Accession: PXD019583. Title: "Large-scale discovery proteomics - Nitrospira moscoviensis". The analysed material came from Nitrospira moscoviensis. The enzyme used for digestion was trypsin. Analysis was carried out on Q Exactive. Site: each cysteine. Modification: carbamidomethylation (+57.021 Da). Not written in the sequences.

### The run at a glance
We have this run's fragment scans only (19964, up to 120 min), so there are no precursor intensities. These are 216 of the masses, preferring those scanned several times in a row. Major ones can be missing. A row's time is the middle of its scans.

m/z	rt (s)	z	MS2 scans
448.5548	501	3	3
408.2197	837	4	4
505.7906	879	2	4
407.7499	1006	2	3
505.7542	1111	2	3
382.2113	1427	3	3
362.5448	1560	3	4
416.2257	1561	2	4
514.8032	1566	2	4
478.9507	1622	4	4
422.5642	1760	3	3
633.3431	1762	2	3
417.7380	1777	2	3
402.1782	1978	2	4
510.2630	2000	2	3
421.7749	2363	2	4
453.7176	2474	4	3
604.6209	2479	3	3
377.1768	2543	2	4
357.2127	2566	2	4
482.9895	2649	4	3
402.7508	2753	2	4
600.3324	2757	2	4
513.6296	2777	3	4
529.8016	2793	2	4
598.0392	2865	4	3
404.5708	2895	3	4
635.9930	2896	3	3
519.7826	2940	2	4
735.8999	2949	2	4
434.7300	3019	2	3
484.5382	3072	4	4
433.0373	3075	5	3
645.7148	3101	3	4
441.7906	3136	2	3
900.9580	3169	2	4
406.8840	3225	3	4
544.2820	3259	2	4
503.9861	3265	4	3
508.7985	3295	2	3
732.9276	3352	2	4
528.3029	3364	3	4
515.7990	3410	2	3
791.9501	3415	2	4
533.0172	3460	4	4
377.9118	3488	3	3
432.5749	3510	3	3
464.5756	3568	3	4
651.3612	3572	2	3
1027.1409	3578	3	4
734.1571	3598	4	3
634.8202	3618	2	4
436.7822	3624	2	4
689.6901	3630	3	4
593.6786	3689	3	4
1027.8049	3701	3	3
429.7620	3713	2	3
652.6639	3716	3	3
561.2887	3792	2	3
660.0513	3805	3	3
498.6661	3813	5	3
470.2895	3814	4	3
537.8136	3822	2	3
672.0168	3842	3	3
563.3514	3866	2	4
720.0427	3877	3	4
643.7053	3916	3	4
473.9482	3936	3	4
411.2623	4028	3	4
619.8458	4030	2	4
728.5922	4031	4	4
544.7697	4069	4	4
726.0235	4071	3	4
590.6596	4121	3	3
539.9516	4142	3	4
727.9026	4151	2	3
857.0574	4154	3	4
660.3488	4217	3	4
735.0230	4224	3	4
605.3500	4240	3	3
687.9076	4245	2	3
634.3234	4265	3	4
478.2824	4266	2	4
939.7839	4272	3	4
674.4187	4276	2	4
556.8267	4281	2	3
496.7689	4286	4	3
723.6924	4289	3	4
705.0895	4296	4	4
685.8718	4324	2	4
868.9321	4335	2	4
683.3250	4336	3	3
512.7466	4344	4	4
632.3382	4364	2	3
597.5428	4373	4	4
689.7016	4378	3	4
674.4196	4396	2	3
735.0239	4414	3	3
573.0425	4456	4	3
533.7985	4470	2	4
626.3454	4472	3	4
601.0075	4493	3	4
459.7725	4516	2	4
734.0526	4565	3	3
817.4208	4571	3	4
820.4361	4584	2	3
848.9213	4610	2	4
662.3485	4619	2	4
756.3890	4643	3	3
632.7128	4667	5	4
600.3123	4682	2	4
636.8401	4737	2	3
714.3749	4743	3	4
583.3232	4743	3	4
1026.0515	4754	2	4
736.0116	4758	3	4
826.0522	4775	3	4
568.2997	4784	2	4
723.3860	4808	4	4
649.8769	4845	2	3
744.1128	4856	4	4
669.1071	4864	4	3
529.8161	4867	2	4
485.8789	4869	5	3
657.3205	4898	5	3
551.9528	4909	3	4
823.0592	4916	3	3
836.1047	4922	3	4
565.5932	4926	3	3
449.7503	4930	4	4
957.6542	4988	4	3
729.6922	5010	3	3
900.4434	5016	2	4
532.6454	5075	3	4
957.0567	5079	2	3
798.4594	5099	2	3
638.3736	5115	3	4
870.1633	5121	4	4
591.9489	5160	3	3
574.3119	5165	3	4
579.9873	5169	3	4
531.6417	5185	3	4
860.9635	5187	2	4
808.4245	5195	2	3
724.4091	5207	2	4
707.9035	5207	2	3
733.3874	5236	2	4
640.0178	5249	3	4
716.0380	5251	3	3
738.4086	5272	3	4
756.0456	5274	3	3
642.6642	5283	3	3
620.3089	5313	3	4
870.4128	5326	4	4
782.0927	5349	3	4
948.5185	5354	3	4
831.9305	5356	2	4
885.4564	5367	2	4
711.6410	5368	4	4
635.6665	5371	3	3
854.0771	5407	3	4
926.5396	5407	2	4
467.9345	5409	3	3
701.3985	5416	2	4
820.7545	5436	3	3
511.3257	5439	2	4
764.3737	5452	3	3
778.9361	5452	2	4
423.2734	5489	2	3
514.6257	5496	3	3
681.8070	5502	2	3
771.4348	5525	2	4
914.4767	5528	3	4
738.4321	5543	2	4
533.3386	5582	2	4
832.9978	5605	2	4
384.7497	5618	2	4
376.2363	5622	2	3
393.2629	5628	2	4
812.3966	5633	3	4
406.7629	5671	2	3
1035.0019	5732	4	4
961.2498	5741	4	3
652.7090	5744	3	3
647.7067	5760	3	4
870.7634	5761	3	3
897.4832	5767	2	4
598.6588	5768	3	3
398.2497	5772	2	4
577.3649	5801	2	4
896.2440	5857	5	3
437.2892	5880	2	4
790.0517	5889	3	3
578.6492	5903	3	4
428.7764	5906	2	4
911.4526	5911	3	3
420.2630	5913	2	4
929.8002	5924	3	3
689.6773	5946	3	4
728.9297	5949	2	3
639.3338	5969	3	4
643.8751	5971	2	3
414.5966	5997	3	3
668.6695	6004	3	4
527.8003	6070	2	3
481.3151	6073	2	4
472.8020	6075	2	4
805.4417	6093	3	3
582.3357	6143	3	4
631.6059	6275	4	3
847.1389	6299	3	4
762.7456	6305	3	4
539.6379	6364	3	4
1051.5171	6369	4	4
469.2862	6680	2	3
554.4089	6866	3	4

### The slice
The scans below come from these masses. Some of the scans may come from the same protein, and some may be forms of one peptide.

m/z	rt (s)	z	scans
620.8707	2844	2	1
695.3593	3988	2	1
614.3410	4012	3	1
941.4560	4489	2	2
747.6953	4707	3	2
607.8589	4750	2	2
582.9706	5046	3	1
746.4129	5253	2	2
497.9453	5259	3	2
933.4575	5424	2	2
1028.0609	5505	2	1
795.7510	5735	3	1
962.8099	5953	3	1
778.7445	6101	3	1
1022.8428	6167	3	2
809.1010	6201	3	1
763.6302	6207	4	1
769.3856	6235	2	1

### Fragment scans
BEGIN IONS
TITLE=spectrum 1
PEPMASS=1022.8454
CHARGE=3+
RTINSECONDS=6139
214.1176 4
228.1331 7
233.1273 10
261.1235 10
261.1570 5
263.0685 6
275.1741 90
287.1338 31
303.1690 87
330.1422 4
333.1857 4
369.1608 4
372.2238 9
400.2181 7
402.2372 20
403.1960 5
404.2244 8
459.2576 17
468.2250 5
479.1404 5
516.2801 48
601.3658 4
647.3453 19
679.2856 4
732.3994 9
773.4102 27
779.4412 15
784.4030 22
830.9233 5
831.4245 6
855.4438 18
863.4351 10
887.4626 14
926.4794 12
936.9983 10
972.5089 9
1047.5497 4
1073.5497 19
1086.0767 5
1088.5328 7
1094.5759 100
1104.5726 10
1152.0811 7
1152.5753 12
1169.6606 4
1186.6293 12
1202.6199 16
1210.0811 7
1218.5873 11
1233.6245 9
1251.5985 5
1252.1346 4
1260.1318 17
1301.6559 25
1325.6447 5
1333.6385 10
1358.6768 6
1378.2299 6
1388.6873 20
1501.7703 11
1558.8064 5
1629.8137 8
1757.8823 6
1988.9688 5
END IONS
Plausible peptides:
* TANIM[+15.9949]DTDPFAVLDREGVGALMSTAIAGGR at M+1 (0.90)
Assigned peaks:
214.12 → int. GVG
228.13 → int. VGA
287.13 → b3
372.22 → a4
400.22 → b4
403.20 → int. ALMS
479.14 → int. M[+15.9949]DTD
732.40 → y8
773.41 → y16^2+
830.92 → y17^2+
831.42 → y17^2+ 13C
863.44 → y9
887.46 → y18^2+
937.00 → y19^2+
972.51 → y20^2+
1047.55 → y11
1086.08 → y22-NH3^2+
1094.58 → y22^2+
1104.57 → y12
1152.08 → y23^2+
1152.58 → y23^2+ 13C
1186.63 → y13-NH3
1202.62 → y24^2+
1251.60 → y25-NH3^2+
1260.13 → y25^2+
1333.64 → y26^2+

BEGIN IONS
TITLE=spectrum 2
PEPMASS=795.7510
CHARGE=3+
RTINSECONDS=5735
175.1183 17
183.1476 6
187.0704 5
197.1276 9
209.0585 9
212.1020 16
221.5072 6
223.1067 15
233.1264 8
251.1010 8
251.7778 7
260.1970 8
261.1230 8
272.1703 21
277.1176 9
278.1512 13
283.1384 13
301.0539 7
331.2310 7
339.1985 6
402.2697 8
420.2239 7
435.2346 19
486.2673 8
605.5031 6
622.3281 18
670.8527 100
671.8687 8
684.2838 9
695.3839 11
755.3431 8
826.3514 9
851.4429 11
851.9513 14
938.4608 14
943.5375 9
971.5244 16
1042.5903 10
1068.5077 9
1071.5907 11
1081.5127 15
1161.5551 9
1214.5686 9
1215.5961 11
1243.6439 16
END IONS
Plausible peptides:
* RVGLTPSPYVVFEQDFLYPR at M+2 (0.90)
Assigned peaks:
175.12 → y1
272.17 → y2
435.23 → y3
486.27 → b9^2+
695.38 → y5
938.46 → y7
943.54 → a9
971.52 → b9
1214.57 → y9

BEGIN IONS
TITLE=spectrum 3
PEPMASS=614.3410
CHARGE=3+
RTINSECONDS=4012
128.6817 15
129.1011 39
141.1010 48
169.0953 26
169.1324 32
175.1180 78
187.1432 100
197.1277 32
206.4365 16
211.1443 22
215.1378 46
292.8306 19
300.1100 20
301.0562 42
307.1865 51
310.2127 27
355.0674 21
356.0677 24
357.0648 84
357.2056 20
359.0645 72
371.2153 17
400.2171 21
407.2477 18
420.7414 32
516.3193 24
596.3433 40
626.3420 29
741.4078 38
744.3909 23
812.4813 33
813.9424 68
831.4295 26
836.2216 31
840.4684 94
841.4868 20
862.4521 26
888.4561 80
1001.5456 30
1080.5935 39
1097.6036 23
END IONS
Plausible peptides:
* TICRPLVIGSMPVLER (0.99)
Assigned peaks:
175.12 → y1
187.14 → a2
197.13 → b2-H2O
211.14 → int. PL
215.14 → b2
307.19 → y5^2+
310.21 → int. PLV
400.22 → y3-NH3
420.74 → b7^2+
516.32 → y4
596.34 → y5-NH3
741.41 → b6
812.48 → a7
813.94 → y14^2+
831.43 → y7
840.47 → b7
888.46 → y8
1001.55 → y9
1080.59 → b10-NH3
1097.60 → b10

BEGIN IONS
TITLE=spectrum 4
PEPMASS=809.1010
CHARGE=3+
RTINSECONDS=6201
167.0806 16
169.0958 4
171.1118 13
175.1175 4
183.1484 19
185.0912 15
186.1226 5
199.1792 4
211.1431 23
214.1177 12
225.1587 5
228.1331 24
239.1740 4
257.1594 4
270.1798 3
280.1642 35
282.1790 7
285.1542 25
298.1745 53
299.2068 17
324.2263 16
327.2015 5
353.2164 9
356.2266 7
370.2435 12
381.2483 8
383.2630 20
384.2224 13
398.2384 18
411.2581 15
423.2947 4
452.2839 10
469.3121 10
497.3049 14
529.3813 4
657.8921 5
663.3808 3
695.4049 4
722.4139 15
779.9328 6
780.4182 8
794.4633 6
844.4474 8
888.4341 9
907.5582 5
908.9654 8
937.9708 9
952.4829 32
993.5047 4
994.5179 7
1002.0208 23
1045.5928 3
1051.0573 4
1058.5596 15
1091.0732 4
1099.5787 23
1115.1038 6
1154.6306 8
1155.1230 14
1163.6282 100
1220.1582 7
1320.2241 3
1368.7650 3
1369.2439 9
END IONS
Plausible peptides:
* EAFGVALEALGGVNPAVVALDADVK (0.45)
Assigned peaks:
888.43 → b9
1058.56 → b11

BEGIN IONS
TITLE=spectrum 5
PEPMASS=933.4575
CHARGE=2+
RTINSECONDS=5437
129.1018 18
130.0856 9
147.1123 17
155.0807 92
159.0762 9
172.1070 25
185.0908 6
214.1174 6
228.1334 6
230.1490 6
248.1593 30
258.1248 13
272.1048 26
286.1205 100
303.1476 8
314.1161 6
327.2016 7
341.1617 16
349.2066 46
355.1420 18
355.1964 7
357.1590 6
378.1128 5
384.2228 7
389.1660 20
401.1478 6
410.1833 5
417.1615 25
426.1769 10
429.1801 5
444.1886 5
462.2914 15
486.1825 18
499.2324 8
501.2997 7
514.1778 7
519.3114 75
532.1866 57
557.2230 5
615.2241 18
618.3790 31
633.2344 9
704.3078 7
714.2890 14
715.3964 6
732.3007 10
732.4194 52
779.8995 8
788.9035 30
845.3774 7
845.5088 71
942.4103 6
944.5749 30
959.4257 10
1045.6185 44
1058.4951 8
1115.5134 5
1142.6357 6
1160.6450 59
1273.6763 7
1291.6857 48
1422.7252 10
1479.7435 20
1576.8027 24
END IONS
Plausible peptides:
* ASMPGMMDTVLNVGLTTK (0.99)
Assigned peaks:
129.10 → y1-H2O
130.09 → y1-NH3
147.11 → y1
155.08 → int. PG
159.08 → b2
214.12 → int. NV
228.13 → int. LN
230.15 → y2-H2O
248.16 → y2
272.10 → b3-H2O
286.12 → int. MPG
327.20 → int. VLN
349.21 → y3
378.11 → int. MMD
384.22 → int. LNVG
417.16 → int. MPGM
426.18 → b5-H2O
444.19 → b5
462.29 → y4
501.30 → y5-H2O
519.31 → y5
532.19 → int. PGMMD
557.22 → b6-H2O
618.38 → y6
633.23 → int. PGMMDT
715.40 → y7-NH3
732.42 → y7
779.90 → y15-H2O^2+
788.90 → y15^2+
845.51 → y8
944.57 → y9
1045.62 → y10
1142.64 → y11-H2O
1160.65 → y11
1273.68 → y12-H2O
1291.69 → y12
1422.73 → y13
1479.74 → y14
1576.80 → y15

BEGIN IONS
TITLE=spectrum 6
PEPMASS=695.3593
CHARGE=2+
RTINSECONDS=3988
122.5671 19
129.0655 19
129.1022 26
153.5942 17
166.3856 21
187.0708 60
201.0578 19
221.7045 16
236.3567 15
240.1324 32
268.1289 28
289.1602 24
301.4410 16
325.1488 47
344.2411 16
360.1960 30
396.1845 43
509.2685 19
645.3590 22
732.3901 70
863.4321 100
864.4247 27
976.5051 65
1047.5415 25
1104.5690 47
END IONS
Plausible peptides:
* EGVGALMSTAIAGGR (0.99)
Assigned peaks:
129.07 → int. GA
187.07 → b2
268.13 → b3-H2O
289.16 → y3
325.15 → b4-H2O
360.20 → y4
396.18 → b5-H2O
509.27 → b6-H2O
645.36 → y7
732.39 → y8
863.43 → y9
976.51 → y10
1047.54 → y11
1104.57 → y12

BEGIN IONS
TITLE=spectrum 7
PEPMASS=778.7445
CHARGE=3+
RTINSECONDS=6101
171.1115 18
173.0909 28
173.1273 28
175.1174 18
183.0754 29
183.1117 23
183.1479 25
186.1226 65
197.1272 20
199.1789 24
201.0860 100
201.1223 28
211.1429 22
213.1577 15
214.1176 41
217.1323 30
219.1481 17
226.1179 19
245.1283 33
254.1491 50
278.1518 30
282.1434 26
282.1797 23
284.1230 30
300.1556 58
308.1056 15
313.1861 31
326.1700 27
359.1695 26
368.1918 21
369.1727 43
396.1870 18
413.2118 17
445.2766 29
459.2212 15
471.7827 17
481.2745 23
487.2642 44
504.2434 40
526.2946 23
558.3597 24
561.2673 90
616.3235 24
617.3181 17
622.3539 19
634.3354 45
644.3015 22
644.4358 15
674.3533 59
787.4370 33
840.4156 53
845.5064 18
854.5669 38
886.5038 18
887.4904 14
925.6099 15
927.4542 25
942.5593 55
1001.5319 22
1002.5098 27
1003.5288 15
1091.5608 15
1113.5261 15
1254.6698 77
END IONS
Plausible peptides:
* EAVFPFNKFPGVDVLLGPEMK (0.99)
Assigned peaks:
173.09 → a2
183.08 → b2-H2O
201.09 → b2
254.15 → int. PGV
278.15 → y2
282.14 → b3-H2O
284.12 → int. GPE
300.16 → b3
359.17 → int. PFN
369.17 → int. PGVD
487.26 → int. PFNK
504.24 → y4
561.27 → y5
634.34 → int. PFNKF
674.35 → y6
787.44 → y7
886.50 → y8
887.49 → b16^2+
1001.53 → y9
1254.67 → y12

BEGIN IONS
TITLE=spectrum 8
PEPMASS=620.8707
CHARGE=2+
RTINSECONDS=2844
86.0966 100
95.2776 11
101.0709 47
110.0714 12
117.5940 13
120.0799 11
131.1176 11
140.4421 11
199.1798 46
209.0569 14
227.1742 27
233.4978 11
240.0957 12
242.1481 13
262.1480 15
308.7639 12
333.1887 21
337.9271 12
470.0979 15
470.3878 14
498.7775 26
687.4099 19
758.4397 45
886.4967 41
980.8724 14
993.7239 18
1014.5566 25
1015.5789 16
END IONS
Plausible peptides:
* ILQQAQLLASR (0.99)
Assigned peaks:
86.10 → immonium L/I
101.07 → immonium Q
199.18 → a2
227.17 → b2
242.15 → int. LQ
262.15 → y2
333.19 → y3
498.78 → y9-H2O^2+
687.41 → y6
758.44 → y7
886.50 → y8
1014.56 → y9

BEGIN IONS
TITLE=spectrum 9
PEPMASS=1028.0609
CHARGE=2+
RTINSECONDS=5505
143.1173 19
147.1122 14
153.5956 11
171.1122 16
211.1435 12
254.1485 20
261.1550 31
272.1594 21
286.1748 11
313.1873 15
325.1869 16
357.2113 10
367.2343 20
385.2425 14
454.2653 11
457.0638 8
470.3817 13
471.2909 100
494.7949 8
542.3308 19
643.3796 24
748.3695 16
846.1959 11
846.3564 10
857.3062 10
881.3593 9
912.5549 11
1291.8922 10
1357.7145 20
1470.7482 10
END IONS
Plausible peptides:
* AVTLAQLGCIDGIVTAPINK at M+1 (0.75)
* AVTLAQ[+0.9840]LGCIDGIVTAPINK (0.25)
The extra dalton could be deamidation or an isotope peak.
Assigned peaks, taking the likeliest candidate:
143.12 → a2
147.11 → y1
171.11 → b2
211.14 → int. PI
254.15 → b3-H2O
261.16 → y2
272.16 → b3
286.17 → int. TLA
313.19 → int. LAQ
325.19 → int. PIN
357.21 → y3-NH3
367.23 → b4-H2O
385.24 → b4
454.27 → y4-NH3
471.29 → y4
542.33 → y5
643.38 → y6
912.55 → y9
1357.71 → y13

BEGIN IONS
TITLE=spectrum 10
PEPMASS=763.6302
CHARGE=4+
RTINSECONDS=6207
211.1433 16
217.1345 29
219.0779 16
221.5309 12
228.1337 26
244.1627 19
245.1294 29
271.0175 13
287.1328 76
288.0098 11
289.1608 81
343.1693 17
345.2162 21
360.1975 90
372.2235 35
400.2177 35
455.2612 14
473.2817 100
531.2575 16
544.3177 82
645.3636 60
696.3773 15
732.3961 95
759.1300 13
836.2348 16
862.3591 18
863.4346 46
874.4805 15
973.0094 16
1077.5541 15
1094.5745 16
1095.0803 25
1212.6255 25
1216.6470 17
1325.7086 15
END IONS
Plausible peptides:
* TANIMDTDPFAVLDREGVGALMSTAIAGGR at M+2 (0.90)
Assigned peaks:
217.13 → int. IM-CO
219.08 → int. MS
228.13 → int. NI
245.13 → int. IM
287.13 → b3
289.16 → y3
343.17 → y4-NH3
360.20 → y4
372.22 → a4
400.22 → b4
473.28 → y5
531.26 → b5
544.32 → y6
645.36 → y7
732.40 → y8
862.36 → b8
863.43 → y9
1094.57 → y22^2+
1095.08 → y22^2+ 13C

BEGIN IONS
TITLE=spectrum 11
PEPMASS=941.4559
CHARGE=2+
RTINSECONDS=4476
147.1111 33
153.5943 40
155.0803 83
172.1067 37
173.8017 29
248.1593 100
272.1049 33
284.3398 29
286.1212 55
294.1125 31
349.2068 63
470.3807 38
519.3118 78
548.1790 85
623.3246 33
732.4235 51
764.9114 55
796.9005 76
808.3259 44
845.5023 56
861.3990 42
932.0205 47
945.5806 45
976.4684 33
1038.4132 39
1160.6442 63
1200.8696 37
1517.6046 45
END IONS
Relative to scan 5, this peptide measures about 16.00 Da heavier. Shared peaks include scan 5's y1, y2, y3, y5, y7, y8 and y11. Shifted by that mass, divided by the ion's charge: scan 5's y15^2+ to 796.90.
Plausible peptides:
* ASMPGMM[+15.9949]DTVLNVGLTTK (0.60)
* ASMPGM[+15.9949]MDTVLNVGLTTK (0.30)
Positional isomers that this scan does not fully resolve.
Assigned peaks, taking the likeliest candidate:
147.11 → y1
248.16 → y2
272.10 → b3-H2O
286.12 → int. MPG
349.21 → y3
519.31 → y5
548.18 → int. PGMM[+15.9949]D
732.42 → y7
796.90 → y15^2+
845.50 → y8
1160.64 → y11

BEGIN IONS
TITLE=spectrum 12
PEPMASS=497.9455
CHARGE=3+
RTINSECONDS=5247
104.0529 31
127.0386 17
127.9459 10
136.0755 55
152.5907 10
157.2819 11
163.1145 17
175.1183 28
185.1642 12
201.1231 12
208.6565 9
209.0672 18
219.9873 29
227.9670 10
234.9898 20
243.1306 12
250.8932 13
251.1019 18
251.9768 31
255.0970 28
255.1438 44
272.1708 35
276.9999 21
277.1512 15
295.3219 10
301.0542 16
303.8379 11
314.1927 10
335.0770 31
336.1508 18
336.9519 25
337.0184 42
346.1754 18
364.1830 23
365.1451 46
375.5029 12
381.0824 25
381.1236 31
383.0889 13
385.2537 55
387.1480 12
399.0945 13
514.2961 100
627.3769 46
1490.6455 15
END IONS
Plausible peptides:
* LSYLVGTMIELPR (0.99)
Assigned peaks:
104.05 → immonium M
136.08 → immonium Y
175.12 → y1
201.12 → b2
243.13 → int. IE
251.10 → int. SY
255.14 → y2-NH3
272.17 → y2
277.15 → int. YL
314.19 → y5^2+
346.18 → b3-H2O
364.18 → b3
385.25 → y3
514.30 → y4
627.38 → y5

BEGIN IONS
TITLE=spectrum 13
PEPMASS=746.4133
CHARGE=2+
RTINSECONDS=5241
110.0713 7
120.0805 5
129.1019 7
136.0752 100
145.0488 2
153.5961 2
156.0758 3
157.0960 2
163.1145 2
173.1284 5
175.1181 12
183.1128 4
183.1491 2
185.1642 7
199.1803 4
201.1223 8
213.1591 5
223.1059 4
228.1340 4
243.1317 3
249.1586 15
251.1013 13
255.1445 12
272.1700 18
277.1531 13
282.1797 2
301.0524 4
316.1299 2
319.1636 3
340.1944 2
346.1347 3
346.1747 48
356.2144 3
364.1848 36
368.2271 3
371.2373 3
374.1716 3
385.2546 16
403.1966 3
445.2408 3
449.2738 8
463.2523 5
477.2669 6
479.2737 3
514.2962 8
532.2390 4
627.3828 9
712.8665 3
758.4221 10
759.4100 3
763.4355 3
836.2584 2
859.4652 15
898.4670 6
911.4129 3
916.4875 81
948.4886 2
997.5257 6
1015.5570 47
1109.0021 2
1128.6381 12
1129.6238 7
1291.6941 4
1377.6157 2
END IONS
Same neutral mass as scan 12, in a different charge state and at about the same time. The peaks in common include scan 12's b2, b3, y1, y2, y3, y4 and y5.
Plausible peptides:
* LSYLVGTMIELPR (0.99)
Assigned peaks:
129.10 → int. VG-CO
136.08 → immonium Y
157.10 → int. VG
173.13 → a2
175.12 → y1
183.11 → b2-H2O
185.16 → int. LV-CO
201.12 → b2
213.16 → int. LV
223.11 → int. SY-CO
243.13 → int. IE
249.16 → int. YL-CO
251.10 → int. SY
255.14 → y2-NH3
272.17 → y2
277.15 → int. YL
346.17 → b3-H2O
356.21 → int. IEL
364.18 → b3
368.23 → y3-NH3
374.17 → int. MIE
385.25 → y3
403.20 → int. GTMI
449.27 → a4
463.25 → int. SYLV
477.27 → b4
514.30 → y4
627.38 → y5
758.42 → y6
859.47 → y7
916.49 → y8
1015.56 → y9
1128.64 → y10
1291.69 → y11

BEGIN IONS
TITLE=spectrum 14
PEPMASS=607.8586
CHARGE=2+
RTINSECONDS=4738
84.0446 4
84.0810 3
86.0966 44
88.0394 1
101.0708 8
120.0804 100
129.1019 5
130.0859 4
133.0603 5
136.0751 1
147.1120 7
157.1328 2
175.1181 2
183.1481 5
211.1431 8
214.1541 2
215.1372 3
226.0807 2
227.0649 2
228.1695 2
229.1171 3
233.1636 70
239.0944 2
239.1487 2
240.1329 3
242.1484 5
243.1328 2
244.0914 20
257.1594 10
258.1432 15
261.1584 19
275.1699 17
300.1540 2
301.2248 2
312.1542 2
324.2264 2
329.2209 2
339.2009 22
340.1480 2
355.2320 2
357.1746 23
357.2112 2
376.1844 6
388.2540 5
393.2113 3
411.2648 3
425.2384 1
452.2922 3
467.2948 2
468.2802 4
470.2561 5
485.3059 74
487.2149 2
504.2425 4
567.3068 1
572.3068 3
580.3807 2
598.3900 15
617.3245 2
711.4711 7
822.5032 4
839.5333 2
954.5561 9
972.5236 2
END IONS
Plausible peptides:
* FLDQLLPLQK (0.99)
Assigned peaks:
84.04 → immonium Q-NH3
84.08 → immonium K-NH3
86.10 → immonium L/I
88.04 → immonium D
101.07 → immonium Q
120.08 → immonium F
129.10 → y1-H2O
130.09 → y1-NH3
147.11 → y1
183.15 → int. LP-CO
211.14 → int. LP
214.15 → int. QL-CO
229.12 → int. LD
233.16 → a2
242.15 → int. QL
244.09 → int. DQ
257.16 → y2-H2O
258.14 → y2-NH3
261.16 → b2
275.17 → y2
324.23 → int. LLP
339.20 → int. PLQ
355.23 → int. QLL
357.17 → int. LDQ
376.18 → b3
388.25 → y3
467.29 → y4-H2O
468.28 → y4-NH3
470.26 → int. LDQL
485.31 → y4
487.21 → b4-NH3
504.24 → b4
598.39 → y5
617.32 → b5
711.47 → y6
822.50 → y7-NH3
839.53 → y7
954.56 → y8

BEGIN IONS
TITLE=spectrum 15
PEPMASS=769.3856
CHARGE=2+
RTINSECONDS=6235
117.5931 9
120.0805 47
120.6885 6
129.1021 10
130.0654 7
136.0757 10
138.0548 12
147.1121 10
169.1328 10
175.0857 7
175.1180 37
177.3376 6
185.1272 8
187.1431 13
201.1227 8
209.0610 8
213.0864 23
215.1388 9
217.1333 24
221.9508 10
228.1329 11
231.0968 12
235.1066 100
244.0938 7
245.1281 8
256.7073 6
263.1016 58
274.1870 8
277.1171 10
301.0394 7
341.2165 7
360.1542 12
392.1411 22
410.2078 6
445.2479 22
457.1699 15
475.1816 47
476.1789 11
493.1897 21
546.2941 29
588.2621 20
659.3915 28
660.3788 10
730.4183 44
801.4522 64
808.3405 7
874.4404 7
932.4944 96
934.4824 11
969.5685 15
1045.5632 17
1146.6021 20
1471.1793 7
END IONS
Plausible peptides:
* DFETIMAALTGNVR (0.99)
Assigned peaks:
120.08 → immonium F
175.12 → y1
185.13 → int. AL
187.14 → int. TI-CO
213.09 → int. ET-H2O
215.14 → int. TI
217.13 → int. IM-CO
231.10 → int. ET
235.11 → a2
245.13 → int. IM
263.10 → b2
274.19 → y2
277.12 → int. FE
392.14 → b3
445.25 → y4
475.18 → b4-H2O
493.19 → b4
546.29 → y5
588.26 → b5-H2O
659.39 → y6
730.42 → y7
801.45 → y8
808.34 → b7
932.49 → y9
1045.56 → y10
1146.60 → y11

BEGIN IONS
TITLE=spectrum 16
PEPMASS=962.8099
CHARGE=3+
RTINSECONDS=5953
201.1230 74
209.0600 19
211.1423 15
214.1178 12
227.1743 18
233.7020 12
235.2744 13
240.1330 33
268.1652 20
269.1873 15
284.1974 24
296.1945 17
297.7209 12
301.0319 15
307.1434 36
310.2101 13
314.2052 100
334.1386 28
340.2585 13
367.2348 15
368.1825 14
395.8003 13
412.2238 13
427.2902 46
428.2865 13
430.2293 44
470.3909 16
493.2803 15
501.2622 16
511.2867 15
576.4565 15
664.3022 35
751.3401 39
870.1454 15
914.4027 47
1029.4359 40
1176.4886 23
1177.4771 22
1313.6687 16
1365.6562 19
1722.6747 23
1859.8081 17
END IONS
Plausible peptides:
* SILLIGSGPIVIGQACEFDYSGTQACK at M+2 (0.80)
* SILLIGSGPIVIGQ[+0.9840]ACEFDYSGTQACK at M+1 (0.05)
The extra dalton could be deamidation or an isotope peak.
Assigned peaks, taking the likeliest candidate:
201.12 → b2
211.14 → int. PI
227.17 → int. IL
268.17 → int. GPI
284.20 → int. LIG
296.19 → b3-H2O
307.14 → y2
310.21 → int. PIV
314.21 → b3
340.26 → int. ILL
367.23 → int. GPIV
427.29 → b4
664.30 → y6
751.34 → y7
914.40 → y8
1029.44 → y9
1176.49 → y10

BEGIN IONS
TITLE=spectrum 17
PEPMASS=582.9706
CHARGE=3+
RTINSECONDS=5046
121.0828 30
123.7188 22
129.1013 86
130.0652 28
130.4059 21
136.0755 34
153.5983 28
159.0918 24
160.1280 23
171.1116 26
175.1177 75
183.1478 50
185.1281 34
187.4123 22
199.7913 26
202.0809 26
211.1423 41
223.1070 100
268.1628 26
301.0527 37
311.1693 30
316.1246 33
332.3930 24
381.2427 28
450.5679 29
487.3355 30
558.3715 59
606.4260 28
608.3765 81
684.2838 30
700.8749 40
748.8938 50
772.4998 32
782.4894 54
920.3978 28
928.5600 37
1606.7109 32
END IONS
Plausible peptides:
* SYPPGMWDAALAALKR (0.90)
Assigned peaks:
136.08 → immonium Y
159.09 → immonium W
175.12 → y1
223.11 → a2
487.34 → y4
558.37 → y5
684.28 → int. PPGMWD
748.89 → y14^2+
928.56 → y9

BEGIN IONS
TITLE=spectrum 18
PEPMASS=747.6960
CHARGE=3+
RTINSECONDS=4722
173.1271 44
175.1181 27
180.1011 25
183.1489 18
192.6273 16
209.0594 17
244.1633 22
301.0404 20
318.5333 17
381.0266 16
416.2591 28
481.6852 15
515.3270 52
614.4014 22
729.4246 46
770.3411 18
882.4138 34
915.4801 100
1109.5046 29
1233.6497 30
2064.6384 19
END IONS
Plausible peptides:
* KFFGECLMNAQGEDVVAGIR (0.90)
Assigned peaks:
175.12 → y1
416.26 → y4
515.33 → y5
614.40 → y6
729.42 → y7
882.41 → b7
915.48 → y9

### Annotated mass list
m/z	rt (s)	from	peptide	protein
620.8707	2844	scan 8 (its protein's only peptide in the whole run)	ILQQAQLLASR	Tetratricopeptide repeat protein (A0A0K2GBD6) (rests on one peptide)
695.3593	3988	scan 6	EGVGALMSTAIAGGR	ppdK
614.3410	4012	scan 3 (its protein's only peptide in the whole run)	TICRPLVIGSMPVLER	pdxA (rests on one peptide)
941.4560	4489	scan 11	ASMPGMM[+15.9949]DTVLNVGLTTK (site uncertain)	ppdK
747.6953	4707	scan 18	KFFGECLMNAQGEDVVAGIR	ppdK
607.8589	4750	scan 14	FLDQLLPLQK	ppdK
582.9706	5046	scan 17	SYPPGMWDAALAALKR	ppdK
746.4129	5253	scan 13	LSYLVGTMIELPR	ppdK
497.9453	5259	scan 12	LSYLVGTMIELPR	ppdK
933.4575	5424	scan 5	ASMPGMMDTVLNVGLTTK	ppdK
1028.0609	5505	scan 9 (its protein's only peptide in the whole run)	AVTLAQLGCIDGIVTAPINK at M+1 (uncertain)	pdxA (rests on one peptide)
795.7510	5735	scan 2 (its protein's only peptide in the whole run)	RVGLTPSPYVVFEQDFLYPR at M+2	N-acetyltransferase, GNAT family (A0A0K2G6T5) (rests on one peptide)
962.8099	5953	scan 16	SILLIGSGPIVIGQACEFDYSGTQACK at M+2 (uncertain)	carB
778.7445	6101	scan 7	EAVFPFNKFPGVDVLLGPEMK	carB
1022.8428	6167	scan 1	TANIM[+15.9949]DTDPFAVLDREGVGALMSTAIAGGR at M+1	ppdK
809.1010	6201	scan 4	EAFGVALEALGGVNPAVVALDADVK (only a guess)	Tktl, if the peptide is right
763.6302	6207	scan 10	TANIMDTDPFAVLDREGVGALMSTAIAGGR at M+2	ppdK
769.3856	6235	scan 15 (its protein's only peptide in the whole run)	DFETIMAALTGNVR	mltC (rests on one peptide)

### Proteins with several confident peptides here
- Scans 1, 5, 6, 10, 11, 12, 13, 14, 17 and 18: 7 peptides of Pyruvate, phosphate dikinase (ppdK, A0A0K2GF53). These scans cover residues 61-76, 102-119, 271-290, 608-617, 761-773 and 816-845 of its 935 residues.
- Scans 3 and 9: 2 peptides of 4-hydroxythreonine-4-phosphate dehydrogenase (pdxA, A0A0K2G7I5). These scans cover residues 45-60 and 120-139 of its 350 residues.
- Scans 7 and 16: 2 peptides of Carbamoyl phosphate synthase large chain (carB, A0A0K2GFT3). These scans cover residues 9-35 and 902-922 of its 1084 residues.